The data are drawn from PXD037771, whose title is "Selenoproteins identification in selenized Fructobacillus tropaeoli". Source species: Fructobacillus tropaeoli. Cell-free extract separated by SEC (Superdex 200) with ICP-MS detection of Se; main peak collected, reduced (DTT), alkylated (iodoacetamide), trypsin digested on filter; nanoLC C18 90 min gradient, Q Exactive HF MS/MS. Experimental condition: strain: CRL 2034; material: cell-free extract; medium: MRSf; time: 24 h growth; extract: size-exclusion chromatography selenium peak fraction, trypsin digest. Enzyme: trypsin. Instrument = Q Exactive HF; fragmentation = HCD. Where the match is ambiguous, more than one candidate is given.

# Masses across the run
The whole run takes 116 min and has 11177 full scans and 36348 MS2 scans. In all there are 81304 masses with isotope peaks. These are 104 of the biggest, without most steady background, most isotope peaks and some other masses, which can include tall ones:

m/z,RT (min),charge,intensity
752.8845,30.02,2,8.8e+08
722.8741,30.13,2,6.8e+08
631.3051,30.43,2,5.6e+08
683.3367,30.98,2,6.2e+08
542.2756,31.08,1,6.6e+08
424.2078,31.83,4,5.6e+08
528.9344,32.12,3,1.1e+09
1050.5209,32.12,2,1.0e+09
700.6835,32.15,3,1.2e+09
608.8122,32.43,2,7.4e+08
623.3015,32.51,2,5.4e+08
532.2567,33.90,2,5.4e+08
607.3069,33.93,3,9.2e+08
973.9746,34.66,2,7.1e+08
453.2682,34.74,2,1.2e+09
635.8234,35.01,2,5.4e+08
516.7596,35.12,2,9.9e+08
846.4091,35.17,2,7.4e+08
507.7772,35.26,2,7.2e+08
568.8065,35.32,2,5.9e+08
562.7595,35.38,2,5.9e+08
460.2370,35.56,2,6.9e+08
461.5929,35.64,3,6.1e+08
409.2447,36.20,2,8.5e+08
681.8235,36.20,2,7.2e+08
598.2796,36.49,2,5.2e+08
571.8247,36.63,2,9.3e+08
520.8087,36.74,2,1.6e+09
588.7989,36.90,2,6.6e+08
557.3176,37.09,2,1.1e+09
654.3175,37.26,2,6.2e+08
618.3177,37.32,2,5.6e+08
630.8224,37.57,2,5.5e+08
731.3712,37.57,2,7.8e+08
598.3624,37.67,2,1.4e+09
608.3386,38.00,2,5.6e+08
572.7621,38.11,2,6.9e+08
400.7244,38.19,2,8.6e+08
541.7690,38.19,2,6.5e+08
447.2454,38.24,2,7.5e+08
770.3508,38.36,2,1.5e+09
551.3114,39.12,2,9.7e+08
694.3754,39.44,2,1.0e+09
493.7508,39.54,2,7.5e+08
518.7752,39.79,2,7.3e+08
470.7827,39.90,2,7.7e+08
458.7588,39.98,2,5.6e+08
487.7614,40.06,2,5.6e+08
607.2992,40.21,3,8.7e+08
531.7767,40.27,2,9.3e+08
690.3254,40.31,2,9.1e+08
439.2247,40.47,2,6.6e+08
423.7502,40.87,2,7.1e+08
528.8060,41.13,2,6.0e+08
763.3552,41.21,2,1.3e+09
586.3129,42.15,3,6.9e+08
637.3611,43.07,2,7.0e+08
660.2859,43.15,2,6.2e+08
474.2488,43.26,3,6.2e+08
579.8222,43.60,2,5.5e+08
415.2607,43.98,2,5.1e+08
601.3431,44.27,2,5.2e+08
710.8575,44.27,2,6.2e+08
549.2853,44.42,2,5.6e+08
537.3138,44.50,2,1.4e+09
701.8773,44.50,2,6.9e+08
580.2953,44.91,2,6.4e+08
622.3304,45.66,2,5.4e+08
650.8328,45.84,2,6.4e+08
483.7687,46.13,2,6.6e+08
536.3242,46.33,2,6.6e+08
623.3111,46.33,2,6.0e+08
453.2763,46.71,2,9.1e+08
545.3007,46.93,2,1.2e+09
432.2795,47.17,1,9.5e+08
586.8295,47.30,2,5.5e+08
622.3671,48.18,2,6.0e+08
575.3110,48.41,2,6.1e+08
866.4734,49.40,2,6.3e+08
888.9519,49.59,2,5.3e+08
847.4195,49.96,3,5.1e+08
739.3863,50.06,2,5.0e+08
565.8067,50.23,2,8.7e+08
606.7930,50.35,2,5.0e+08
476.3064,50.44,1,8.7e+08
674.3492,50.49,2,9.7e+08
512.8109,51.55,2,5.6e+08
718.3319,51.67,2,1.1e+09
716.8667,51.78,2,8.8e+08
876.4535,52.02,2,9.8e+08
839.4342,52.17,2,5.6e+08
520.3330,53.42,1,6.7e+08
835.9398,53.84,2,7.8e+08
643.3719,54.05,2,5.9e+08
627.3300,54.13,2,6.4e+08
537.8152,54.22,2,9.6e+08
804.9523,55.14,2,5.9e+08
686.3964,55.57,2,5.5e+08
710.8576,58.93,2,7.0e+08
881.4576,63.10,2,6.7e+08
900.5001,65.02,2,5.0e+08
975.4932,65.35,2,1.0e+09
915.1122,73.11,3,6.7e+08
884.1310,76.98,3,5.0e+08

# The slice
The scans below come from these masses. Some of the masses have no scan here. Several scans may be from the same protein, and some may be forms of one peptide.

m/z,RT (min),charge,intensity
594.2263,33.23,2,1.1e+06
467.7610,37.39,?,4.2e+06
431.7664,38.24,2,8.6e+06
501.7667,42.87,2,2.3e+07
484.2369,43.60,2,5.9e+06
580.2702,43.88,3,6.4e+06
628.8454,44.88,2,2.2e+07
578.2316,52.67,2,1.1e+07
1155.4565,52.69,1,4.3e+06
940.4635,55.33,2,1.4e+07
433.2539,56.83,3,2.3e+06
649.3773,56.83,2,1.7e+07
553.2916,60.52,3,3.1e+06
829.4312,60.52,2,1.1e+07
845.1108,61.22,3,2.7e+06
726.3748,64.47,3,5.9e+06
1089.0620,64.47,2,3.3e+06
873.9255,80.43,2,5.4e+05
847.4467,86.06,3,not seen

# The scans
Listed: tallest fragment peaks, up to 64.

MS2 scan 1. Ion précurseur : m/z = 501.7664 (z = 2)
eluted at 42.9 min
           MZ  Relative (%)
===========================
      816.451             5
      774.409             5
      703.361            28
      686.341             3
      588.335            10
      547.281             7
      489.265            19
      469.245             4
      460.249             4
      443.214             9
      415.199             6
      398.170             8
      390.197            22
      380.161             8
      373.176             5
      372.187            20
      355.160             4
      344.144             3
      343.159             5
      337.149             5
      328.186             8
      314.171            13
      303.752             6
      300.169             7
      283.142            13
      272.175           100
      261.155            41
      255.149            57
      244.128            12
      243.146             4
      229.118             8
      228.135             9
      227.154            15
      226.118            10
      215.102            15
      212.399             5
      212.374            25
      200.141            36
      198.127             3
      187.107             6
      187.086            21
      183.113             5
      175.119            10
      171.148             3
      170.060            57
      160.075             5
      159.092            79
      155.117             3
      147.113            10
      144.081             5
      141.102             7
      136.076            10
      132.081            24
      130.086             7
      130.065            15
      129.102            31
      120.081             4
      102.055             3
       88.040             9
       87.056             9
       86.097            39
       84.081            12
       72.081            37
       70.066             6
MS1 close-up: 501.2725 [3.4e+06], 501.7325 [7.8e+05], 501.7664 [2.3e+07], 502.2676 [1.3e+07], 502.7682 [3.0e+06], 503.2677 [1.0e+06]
Annotated peaks:
mz,ion
72.081,imm. V
84.081,imm. K-NH3
86.097,imm. L/I
87.056,imm. N
88.040,imm. D
102.055,imm. E
129.102,y1-H2O
130.086,y1-NH3
147.113,y1
159.092,imm. W
187.107,int DV-CO
215.102,int DV
229.118,int ID
243.146,y2-H2O
244.128,y2-NH3
261.155,y2
272.175,a2
300.169,b2
314.171,int DVV
328.186,int IDV
343.159,int VEN
372.187,y3-H2O
373.176,y3-NH3
390.197,y3
415.199,b3
443.214,int DVVE
489.265,y4
588.335,y5
686.341,y6-NH3
703.361,y6
816.451,y7
Suggested sequence: WIDVVENK (99%)
Source protein: Oligopeptidase F (R53137_KAKDMLNK_01065, A0ABN9YU91)

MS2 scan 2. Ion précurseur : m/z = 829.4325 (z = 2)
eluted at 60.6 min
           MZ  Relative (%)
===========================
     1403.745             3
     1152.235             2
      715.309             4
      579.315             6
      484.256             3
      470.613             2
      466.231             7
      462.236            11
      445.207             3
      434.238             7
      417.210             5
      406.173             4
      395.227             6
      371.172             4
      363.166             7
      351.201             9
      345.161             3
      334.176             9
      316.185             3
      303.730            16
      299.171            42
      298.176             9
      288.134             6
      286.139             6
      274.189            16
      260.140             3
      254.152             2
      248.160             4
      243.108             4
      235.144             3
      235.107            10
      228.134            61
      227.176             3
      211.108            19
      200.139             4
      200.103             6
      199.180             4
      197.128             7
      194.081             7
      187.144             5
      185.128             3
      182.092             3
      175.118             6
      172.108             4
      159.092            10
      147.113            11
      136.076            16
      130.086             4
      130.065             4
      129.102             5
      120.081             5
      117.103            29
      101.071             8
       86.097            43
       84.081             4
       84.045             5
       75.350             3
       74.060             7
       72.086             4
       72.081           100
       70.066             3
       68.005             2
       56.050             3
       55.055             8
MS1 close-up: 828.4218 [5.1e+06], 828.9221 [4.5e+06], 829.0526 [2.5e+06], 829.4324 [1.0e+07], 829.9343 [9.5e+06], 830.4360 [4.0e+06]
Annotated peaks:
mz,ion
72.081,imm. V
84.045,imm. Q-NH3
84.081,imm. K-NH3
86.097,imm. L/I
101.071,imm. Q
120.081,imm. F
129.102,y1-H2O
130.086,y1-NH3
136.076,imm. Y
147.113,y1
172.108,int QA-CO
200.103,int QA
200.139,a2
211.108,b2-NH3
228.134,b2
235.107,int AY
243.108,int NQ
286.139,int LDG
299.171,b3
334.176,y3-NH3
351.201,y3
363.166,int QAY
406.173,int NQY
434.238,a4
445.207,b4-NH3
462.236,b4
466.231,y4
579.315,y5
Suggested sequence: VQAYVLNQYLDGFK (99%)
Source protein: Oligopeptidase F (R53137_KAKDMLNK_01065, A0ABN9YU91)

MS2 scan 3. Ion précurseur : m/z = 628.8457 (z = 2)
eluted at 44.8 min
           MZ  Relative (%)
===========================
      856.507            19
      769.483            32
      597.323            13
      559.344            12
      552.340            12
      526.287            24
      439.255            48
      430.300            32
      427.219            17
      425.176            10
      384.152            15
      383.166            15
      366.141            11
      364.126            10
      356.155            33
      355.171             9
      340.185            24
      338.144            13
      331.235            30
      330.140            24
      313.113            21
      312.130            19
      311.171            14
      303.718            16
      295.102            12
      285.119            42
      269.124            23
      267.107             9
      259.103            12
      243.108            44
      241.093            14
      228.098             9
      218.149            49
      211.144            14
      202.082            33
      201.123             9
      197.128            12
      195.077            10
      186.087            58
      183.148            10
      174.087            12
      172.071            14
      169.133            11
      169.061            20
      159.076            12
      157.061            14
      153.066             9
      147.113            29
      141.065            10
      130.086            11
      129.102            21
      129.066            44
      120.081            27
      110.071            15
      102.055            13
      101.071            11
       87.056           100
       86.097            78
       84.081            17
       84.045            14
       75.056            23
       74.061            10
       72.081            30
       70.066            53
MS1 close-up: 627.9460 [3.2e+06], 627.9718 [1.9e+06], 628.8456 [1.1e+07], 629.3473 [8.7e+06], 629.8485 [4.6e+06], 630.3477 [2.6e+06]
Annotated peaks:
mz,ion
70.066,imm. P
72.081,imm. V
84.045,imm. E-H2O
84.081,imm. K-NH3
86.097,imm. L/I
87.056,imm. N
101.071,a2
102.055,imm. E
129.066,b2
129.102,y1-H2O
130.086,y1-NH3
141.065,int SA-H2O
147.113,y1
159.076,int SA
172.071,int GN
174.087,int NS-CO
183.148,int PL-CO
201.123,y2-NH3
202.082,int NS
211.144,int PL
218.149,y2
241.093,int GNS-H2O
243.108,b3
259.103,int GNS
312.130,b4-H2O
313.113,b4-NH3
330.140,b4
331.235,y3
340.185,int PLE
383.166,b5-H2O
384.152,b5-NH3
427.219,int SPLE
430.300,y4
439.255,int PLEV
552.340,int PLEVI
559.344,y5
769.483,y7
856.507,y8
Suggested sequence: AGNSASPLEVIAK (99%)
Source protein: Oligopeptidase F (R53137_KAKDMLNK_01065, A0ABN9YU91)

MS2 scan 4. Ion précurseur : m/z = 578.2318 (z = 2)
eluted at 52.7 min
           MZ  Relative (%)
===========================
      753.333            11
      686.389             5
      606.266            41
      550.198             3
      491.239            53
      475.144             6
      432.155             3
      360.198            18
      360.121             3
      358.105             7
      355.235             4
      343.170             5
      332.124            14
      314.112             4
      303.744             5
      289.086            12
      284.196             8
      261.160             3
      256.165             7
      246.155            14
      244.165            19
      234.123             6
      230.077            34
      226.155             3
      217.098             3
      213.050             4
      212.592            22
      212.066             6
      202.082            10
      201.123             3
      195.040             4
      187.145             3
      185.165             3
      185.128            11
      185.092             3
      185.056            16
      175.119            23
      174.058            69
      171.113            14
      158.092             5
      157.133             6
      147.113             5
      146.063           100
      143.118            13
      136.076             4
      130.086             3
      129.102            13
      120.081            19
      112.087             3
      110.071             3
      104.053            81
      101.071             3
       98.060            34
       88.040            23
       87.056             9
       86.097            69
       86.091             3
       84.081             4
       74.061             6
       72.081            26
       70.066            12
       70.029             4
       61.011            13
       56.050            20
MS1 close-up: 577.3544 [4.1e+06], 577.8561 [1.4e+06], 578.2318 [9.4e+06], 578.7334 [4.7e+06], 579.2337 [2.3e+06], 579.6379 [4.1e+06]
Annotated peaks:
mz,ion
87.056,imm. N
88.040,imm. D
104.053,imm. M
112.087,imm. R-NH3
120.081,imm. F
146.063,a1
158.092,y1-NH3
174.058,b1
175.119,y1
202.082,int DN-CO
230.077,int DN
246.155,y2
289.086,b2
343.170,y3-NH3
360.198,y3
432.155,int DMNA
491.239,y4
550.198,b4
606.266,y5
753.333,y6
Suggested sequence: [+42.0106]-MDNFDMNAR (99%)
Source protein: Bax inhibitor (BI-1)/TMBIM family (YbhL) (R53137_KAKDMLNK_00568, A0ABM9MS61)

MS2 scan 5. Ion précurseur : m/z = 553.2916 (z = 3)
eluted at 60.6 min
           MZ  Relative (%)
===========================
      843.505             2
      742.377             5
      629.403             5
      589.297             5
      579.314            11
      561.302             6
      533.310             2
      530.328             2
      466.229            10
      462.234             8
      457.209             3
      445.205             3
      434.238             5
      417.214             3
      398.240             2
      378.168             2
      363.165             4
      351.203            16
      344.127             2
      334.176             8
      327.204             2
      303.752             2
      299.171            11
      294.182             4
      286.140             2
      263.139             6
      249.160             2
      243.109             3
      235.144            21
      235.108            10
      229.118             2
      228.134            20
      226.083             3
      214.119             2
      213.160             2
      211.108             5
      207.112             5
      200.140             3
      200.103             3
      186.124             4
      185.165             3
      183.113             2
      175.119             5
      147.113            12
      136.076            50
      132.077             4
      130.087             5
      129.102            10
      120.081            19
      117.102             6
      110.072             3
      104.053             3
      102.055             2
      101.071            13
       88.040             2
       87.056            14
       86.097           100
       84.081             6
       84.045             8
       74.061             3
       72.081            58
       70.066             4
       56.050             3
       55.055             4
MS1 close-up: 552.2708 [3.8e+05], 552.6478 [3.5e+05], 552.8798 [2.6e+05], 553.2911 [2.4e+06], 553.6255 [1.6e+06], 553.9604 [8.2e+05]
The same neutral mass as scan 2, in a different charge state and at about the same time. Shared peaks include that scan's b2, b3, b4, y1, y3, y4 and y5.
Annotated peaks:
mz,ion
72.081,imm. V
74.061,y1²⁺
84.045,imm. Q-NH3
84.081,imm. K-NH3
86.097,imm. L/I
87.056,imm. N
88.040,imm. D
101.071,imm. Q
120.081,imm. F
129.102,y1-H2O
130.087,y1-NH3
136.076,imm. Y
147.113,y1
185.165,int VL-CO
200.103,int QA
200.140,a2
207.112,int AY-CO
211.108,b2-NH3
213.160,int VL
228.134,b2
229.118,int LD
235.108,int AY
235.144,int YV-CO
243.109,int NQ
263.139,int YV
286.140,int LDG
294.182,y2
299.171,b3
327.204,int VLN
334.176,y3-NH3
351.203,y3
363.165,int QAY
434.238,a4
445.205,b4-NH3
462.234,b4
466.229,y4
533.310,a5
561.302,b5
579.314,y5
742.377,y6
Suggested sequence: VQAYVLNQYLDGFK (99%)
Source protein: Oligopeptidase F (R53137_KAKDMLNK_01065, A0ABN9YU91)

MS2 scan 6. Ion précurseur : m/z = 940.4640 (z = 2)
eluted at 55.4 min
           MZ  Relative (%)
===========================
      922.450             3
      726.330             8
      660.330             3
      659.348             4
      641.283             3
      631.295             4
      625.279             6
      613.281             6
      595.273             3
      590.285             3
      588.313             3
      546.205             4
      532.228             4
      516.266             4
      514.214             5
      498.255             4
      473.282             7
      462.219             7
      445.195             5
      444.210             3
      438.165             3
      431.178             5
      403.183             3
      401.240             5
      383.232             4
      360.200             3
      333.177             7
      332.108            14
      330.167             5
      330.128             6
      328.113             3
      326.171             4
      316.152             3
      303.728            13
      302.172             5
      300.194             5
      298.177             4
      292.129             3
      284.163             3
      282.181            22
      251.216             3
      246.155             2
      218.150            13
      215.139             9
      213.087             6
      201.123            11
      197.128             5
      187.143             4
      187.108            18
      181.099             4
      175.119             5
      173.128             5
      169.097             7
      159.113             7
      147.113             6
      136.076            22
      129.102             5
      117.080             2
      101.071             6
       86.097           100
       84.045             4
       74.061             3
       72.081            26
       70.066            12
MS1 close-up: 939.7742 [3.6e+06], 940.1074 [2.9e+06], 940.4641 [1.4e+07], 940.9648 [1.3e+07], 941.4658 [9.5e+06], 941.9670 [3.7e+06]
Annotated peaks:
mz,ion
70.066,imm. P
72.081,imm. V
74.061,imm. T
84.045,imm. E-H2O
86.097,imm. L/I
129.102,y1-H2O
136.076,imm. Y
147.113,y1
159.113,a2
169.097,b2-H2O
187.108,b2
187.143,int LT-CO
197.128,int PV
201.123,y2-NH3
215.139,int LT
218.150,y2
282.181,b3-H2O
298.177,int PVT
300.194,b3
302.172,int SLT
316.152,y3-NH3
326.171,int DLP
330.128,int DDV
330.167,int LTD
332.108,int TDD
333.177,y3
383.232,b4-H2O
401.240,b4
431.178,int TDDV
444.210,y4-H2O
445.195,y4-NH3
462.219,y4
498.255,b5-H2O
516.266,b5
590.285,int PVTYE
613.281,b6-H2O
625.279,y5
631.295,b6
726.330,y6
922.450,y8
Suggested sequence: VSLTDDVDLPVTYEDAK (99%)
Source protein: Oligopeptidase F (R53137_KAKDMLNK_01065, A0ABN9YU91)

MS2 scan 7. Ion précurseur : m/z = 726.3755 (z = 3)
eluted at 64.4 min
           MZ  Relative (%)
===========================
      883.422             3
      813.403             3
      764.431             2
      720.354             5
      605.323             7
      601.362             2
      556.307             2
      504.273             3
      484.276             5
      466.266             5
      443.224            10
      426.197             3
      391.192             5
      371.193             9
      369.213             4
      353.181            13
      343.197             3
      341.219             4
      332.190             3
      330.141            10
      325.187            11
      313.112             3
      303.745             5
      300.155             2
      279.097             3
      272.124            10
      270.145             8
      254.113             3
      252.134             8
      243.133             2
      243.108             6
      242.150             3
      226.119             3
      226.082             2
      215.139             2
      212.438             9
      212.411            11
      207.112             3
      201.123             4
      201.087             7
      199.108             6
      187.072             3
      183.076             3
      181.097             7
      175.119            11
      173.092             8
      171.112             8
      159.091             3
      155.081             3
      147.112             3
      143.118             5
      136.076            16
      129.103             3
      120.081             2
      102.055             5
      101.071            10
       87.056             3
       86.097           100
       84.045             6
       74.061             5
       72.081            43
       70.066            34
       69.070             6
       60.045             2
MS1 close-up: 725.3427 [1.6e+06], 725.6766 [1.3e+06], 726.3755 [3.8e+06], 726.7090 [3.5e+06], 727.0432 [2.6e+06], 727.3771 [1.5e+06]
Annotated peaks:
mz,ion
60.045,imm. S
70.066,imm. P
72.081,imm. V
74.061,imm. T
84.045,imm. E-H2O
86.097,imm. L/I
87.056,imm. N
101.071,imm. Q
102.055,a1
136.076,imm. Y
143.118,int AV-CO
171.112,int AV
173.092,a2
175.119,y1
181.097,int PT-H2O
183.076,b2-H2O
199.108,int PT
201.087,b2
201.123,int LS
215.139,int TL
242.150,int QI
243.108,int NQ
252.134,int PTA-H2O
254.113,b3-H2O
270.145,int PTA
272.124,b3
279.097,int YD
330.141,int SNQ
343.197,a4
353.181,b4-H2O
369.213,int PTAV
371.193,b4
391.192,y3
443.224,int LSNQ
466.266,b5-H2O
484.276,b5
504.273,y4
605.323,y5
720.354,y6
813.403,b8
883.422,y7
Suggested sequence: EAAVLSNQIPTAVYDTLTDR (99%)
Source protein: Oligopeptidase F (R53137_KAKDMLNK_01065, A0ABN9YU91)

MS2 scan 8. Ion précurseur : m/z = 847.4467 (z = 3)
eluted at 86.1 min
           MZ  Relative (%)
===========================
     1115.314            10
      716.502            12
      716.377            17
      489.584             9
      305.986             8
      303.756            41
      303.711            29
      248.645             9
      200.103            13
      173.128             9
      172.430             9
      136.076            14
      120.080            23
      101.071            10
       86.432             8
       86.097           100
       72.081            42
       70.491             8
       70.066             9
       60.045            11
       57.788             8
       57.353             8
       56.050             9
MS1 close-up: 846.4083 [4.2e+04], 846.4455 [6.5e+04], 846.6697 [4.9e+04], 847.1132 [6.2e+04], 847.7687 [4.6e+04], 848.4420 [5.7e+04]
Annotated peaks: no assignments
Suggested sequence: unidentified

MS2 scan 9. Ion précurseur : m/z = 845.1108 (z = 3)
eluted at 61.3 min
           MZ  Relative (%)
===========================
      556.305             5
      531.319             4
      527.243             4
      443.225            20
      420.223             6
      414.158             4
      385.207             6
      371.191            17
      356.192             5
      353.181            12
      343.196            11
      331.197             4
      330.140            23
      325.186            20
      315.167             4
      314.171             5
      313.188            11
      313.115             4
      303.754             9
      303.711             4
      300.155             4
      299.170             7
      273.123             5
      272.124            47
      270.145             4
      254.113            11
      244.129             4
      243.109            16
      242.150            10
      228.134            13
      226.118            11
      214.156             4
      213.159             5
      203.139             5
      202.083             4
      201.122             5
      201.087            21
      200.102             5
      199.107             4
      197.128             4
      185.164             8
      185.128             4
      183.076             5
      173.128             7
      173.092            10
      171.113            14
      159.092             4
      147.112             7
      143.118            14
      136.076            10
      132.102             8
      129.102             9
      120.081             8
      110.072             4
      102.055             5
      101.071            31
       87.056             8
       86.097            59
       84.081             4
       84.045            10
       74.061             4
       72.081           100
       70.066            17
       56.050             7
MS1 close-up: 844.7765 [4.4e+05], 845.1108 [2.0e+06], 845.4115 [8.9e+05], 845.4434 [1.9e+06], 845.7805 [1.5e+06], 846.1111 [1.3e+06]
Compared with scan 7, the neutral mass is about 356.21 Da heavier. Shared peaks include scan 7's b2, b3 and b4. Moved by the same mass: scan 7's y1 to 531.319 (y4 here).
Annotated peaks:
mz,ion
70.066,imm. P
72.081,imm. V
74.061,y1²⁺
84.045,imm. E-H2O
84.081,imm. K-NH3
86.097,imm. L/I
87.056,imm. N
101.071,imm. Q
102.055,a1
129.102,y1-H2O
136.076,imm. Y
143.118,int AV-CO
147.112,y1
171.113,int AV
173.092,a2
173.128,int LS-CO
183.076,b2-H2O
185.164,int VL-CO
199.107,int PT
201.087,b2
201.122,int LS
202.083,int SN
213.159,int VL
214.156,int QI-CO
242.150,int QI
243.109,int NQ
244.129,a3
254.113,b3-H2O
270.145,int PTA
272.124,b3
315.167,y5-NH3²⁺
330.140,int SNQ
343.196,a4
353.181,b4-H2O
356.192,int NQI
371.191,b4
443.225,int LSNQ
531.319,y4
Suggested sequence: EAAVLSNQIPTAVYDTLTDRVEK (60%)
Source protein: Oligopeptidase F (R53137_KAKDMLNK_01065, A0ABN9YU91), if the peptide is right

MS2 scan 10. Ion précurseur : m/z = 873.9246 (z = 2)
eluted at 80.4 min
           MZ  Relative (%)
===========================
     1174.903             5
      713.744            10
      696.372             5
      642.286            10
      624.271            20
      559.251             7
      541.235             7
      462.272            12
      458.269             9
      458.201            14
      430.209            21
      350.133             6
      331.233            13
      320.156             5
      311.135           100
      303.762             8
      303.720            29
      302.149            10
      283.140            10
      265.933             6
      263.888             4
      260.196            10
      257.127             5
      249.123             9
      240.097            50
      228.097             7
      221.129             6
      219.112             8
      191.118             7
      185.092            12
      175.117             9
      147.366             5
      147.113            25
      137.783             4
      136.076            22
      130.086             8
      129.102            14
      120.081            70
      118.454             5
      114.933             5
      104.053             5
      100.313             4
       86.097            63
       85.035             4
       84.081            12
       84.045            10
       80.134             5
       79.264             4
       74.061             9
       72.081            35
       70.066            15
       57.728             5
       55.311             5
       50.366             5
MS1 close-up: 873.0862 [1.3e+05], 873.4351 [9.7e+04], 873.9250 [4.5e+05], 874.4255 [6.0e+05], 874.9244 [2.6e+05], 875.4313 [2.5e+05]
Annotated peaks:
mz,ion
74.061,imm. T
84.045,a1
84.081,imm. K-NH3
86.097,imm. L/I
104.053,imm. M
120.081,imm. F
129.102,y1-H2O
130.086,y1-NH3
136.076,imm. Y
147.113,y1
191.118,int AF-CO
219.112,int AF
221.129,int FT-CO
240.097,b2
249.123,int FT
260.196,y2
283.140,a3
311.135,b3
331.233,y3
350.133,int YDA
430.209,a4
458.201,b4
462.272,y4
541.235,b5-H2O
559.251,b5
642.286,b6-H2O
696.372,y6
Suggested sequence: [-17.0265]-QQAFTTLYDAYMALK (99%)
Source protein: Oligopeptidase F (R53137_KAKDMLNK_01065, A0ABN9YU91)

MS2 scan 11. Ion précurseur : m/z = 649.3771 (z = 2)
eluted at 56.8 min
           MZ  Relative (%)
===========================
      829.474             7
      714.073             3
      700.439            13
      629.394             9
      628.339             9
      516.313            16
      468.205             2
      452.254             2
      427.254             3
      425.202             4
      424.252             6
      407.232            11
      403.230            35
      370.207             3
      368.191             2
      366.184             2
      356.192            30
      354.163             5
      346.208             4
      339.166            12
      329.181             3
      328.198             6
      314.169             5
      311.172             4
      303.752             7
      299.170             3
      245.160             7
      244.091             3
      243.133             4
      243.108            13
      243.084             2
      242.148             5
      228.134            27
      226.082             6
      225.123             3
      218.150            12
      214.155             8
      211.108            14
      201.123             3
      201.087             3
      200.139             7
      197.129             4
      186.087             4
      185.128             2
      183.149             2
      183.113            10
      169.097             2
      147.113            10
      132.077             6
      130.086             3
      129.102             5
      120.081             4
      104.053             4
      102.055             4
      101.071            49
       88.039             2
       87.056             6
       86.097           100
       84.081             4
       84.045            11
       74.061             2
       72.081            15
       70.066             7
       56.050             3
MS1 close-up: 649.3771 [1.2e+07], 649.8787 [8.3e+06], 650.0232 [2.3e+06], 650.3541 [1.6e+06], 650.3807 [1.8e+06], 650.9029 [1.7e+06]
Annotated peaks:
mz,ion
84.045,imm. E-H2O
84.081,imm. K-NH3
86.097,imm. L/I
87.056,imm. N
101.071,imm. Q
102.055,imm. E
129.102,y1-H2O
130.086,y1-NH3
147.113,y1
185.128,int AL
186.087,int GQ
200.139,a2
201.087,int EA
201.123,y2-NH3
211.108,b2-NH3
214.155,int QL-CO
218.150,y2
225.123,int LE-H2O
228.134,b2
242.148,int QL
243.108,int NQ
243.133,int LE
299.170,int LGQ
314.169,int LEA
328.198,a3
329.181,y3-NH3
339.166,b3-NH3
346.208,y3
356.192,b3
370.207,int LGQA
403.230,y4
427.254,int LEAL
452.254,b4-NH3
516.313,y5
629.394,y6
700.439,y7
829.474,y8
Suggested sequence: LNQLEALLGQAK (99%)
Source protein: Oligopeptidase F (R53137_KAKDMLNK_01065, A0ABN9YU91)

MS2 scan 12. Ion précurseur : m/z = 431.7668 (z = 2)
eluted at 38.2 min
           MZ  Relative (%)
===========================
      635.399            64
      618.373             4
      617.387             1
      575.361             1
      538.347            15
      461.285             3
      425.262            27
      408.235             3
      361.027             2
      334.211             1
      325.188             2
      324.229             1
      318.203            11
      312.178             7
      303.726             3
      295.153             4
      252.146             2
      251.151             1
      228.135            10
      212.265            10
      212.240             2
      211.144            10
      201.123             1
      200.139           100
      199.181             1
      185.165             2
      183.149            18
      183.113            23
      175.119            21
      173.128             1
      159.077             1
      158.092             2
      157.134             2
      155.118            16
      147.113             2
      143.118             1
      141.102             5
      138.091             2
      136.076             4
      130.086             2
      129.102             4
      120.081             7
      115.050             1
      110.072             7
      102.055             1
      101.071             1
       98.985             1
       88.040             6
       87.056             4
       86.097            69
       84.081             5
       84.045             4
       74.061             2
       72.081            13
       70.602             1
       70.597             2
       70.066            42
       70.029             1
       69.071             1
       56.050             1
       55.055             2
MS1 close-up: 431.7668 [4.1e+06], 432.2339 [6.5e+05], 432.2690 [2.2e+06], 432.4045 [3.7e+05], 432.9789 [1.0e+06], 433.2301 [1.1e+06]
Annotated peaks:
mz,ion
70.066,imm. P
86.097,imm. L/I
87.056,a1
110.072,imm. H
158.092,y1-NH3
175.119,y1
183.149,int LP-CO
200.139,a2
211.144,int LP
228.135,b2
251.151,int LH
295.153,y2-NH3
312.178,y2
318.203,y5²⁺
324.229,int LPL
325.188,b3
408.235,y3-NH3
425.262,y3
461.285,int PLLH
538.347,y4
618.373,y5-NH3
635.399,y5
Suggested sequence: NLPLLHR (99%)
Source protein: Oligopeptidase F (R53137_KAKDMLNK_01065, A0ABN9YU91)

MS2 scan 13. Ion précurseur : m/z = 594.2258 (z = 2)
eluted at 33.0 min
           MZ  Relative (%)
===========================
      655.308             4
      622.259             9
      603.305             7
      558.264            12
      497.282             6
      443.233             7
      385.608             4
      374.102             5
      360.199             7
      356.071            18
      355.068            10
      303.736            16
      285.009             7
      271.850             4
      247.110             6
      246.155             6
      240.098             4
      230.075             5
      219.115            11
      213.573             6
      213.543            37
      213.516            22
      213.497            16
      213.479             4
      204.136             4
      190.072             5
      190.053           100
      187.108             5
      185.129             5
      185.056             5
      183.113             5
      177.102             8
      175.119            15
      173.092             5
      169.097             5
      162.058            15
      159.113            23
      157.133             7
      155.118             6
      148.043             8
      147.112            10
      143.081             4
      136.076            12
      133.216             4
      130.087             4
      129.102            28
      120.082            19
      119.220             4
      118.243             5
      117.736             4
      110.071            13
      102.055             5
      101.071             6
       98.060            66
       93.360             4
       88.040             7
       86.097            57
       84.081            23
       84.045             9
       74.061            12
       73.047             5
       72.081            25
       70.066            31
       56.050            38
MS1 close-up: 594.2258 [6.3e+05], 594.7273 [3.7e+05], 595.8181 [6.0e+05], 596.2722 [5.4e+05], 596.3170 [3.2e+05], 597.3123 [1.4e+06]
Relative to scan 4, the neutral mass is about 31.99 Da heavier. Recurring here: that scan's y1, y2 and y3.
Annotated peaks:
mz,ion
88.040,imm. D
120.082,imm. F
162.058,a1
175.119,y1
190.053,b1
246.155,y2
360.199,y3
443.233,y4-CH4SO
558.264,y5-CH4SO
622.259,y5
Suggested sequence: [+42.0106]-M[+15.9949]DNFDM[+15.9949]NAR (99%)
Source protein: Bax inhibitor (BI-1)/TMBIM family (YbhL) (R53137_KAKDMLNK_00568, A0ABM9MS61)

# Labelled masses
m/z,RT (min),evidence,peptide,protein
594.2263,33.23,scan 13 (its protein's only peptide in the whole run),[+42.0106]-M[+15.9949]DNFDM[+15.9949]NAR,Bax inhibitor (BI-1)/TMBIM family (YbhL) (A0ABM9MS61) (rests on one peptide)
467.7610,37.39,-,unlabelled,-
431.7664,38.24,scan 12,NLPLLHR,Oligopeptidase F (A0ABN9YU91)
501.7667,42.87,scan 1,WIDVVENK,Oligopeptidase F (A0ABN9YU91)
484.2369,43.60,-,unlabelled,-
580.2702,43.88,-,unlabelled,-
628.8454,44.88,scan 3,AGNSASPLEVIAK,Oligopeptidase F (A0ABN9YU91)
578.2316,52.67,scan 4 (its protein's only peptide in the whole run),[+42.0106]-MDNFDMNAR,Bax inhibitor (BI-1)/TMBIM family (YbhL) (A0ABM9MS61) (rests on one peptide)
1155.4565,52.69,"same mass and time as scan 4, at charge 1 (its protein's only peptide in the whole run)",[+42.0106]-MDNFDMNAR,Bax inhibitor (BI-1)/TMBIM family (YbhL) (A0ABM9MS61) (rests on one peptide)
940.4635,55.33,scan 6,VSLTDDVDLPVTYEDAK,Oligopeptidase F (A0ABN9YU91)
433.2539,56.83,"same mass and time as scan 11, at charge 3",LNQLEALLGQAK,Oligopeptidase F (A0ABN9YU91)
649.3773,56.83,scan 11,LNQLEALLGQAK,Oligopeptidase F (A0ABN9YU91)
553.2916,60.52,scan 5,VQAYVLNQYLDGFK,Oligopeptidase F (A0ABN9YU91)
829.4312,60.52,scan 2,VQAYVLNQYLDGFK,Oligopeptidase F (A0ABN9YU91)
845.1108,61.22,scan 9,EAAVLSNQIPTAVYDTLTDRVEK (uncertain),"Oligopeptidase F (A0ABN9YU91), if the peptide is right"
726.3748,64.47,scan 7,EAAVLSNQIPTAVYDTLTDR,Oligopeptidase F (A0ABN9YU91)
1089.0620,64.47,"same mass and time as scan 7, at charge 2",EAAVLSNQIPTAVYDTLTDR,Oligopeptidase F (A0ABN9YU91)
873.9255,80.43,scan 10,[-17.0265]-QQAFTTLYDAYMALK,Oligopeptidase F (A0ABN9YU91)
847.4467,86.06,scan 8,unlabelled,-

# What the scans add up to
- Scans 1, 2, 3, 5, 6, 7, 10, 11 and 12: 8 peptides of Oligopeptidase F (R53137_KAKDMLNK_01065, A0ABN9YU91). These scans cover residues 232-246, 274-293, 297-303, 324-340, 366-373, 458-471, 572-584 and 606-617 of its 617 residues. Scan 9 may belong here too.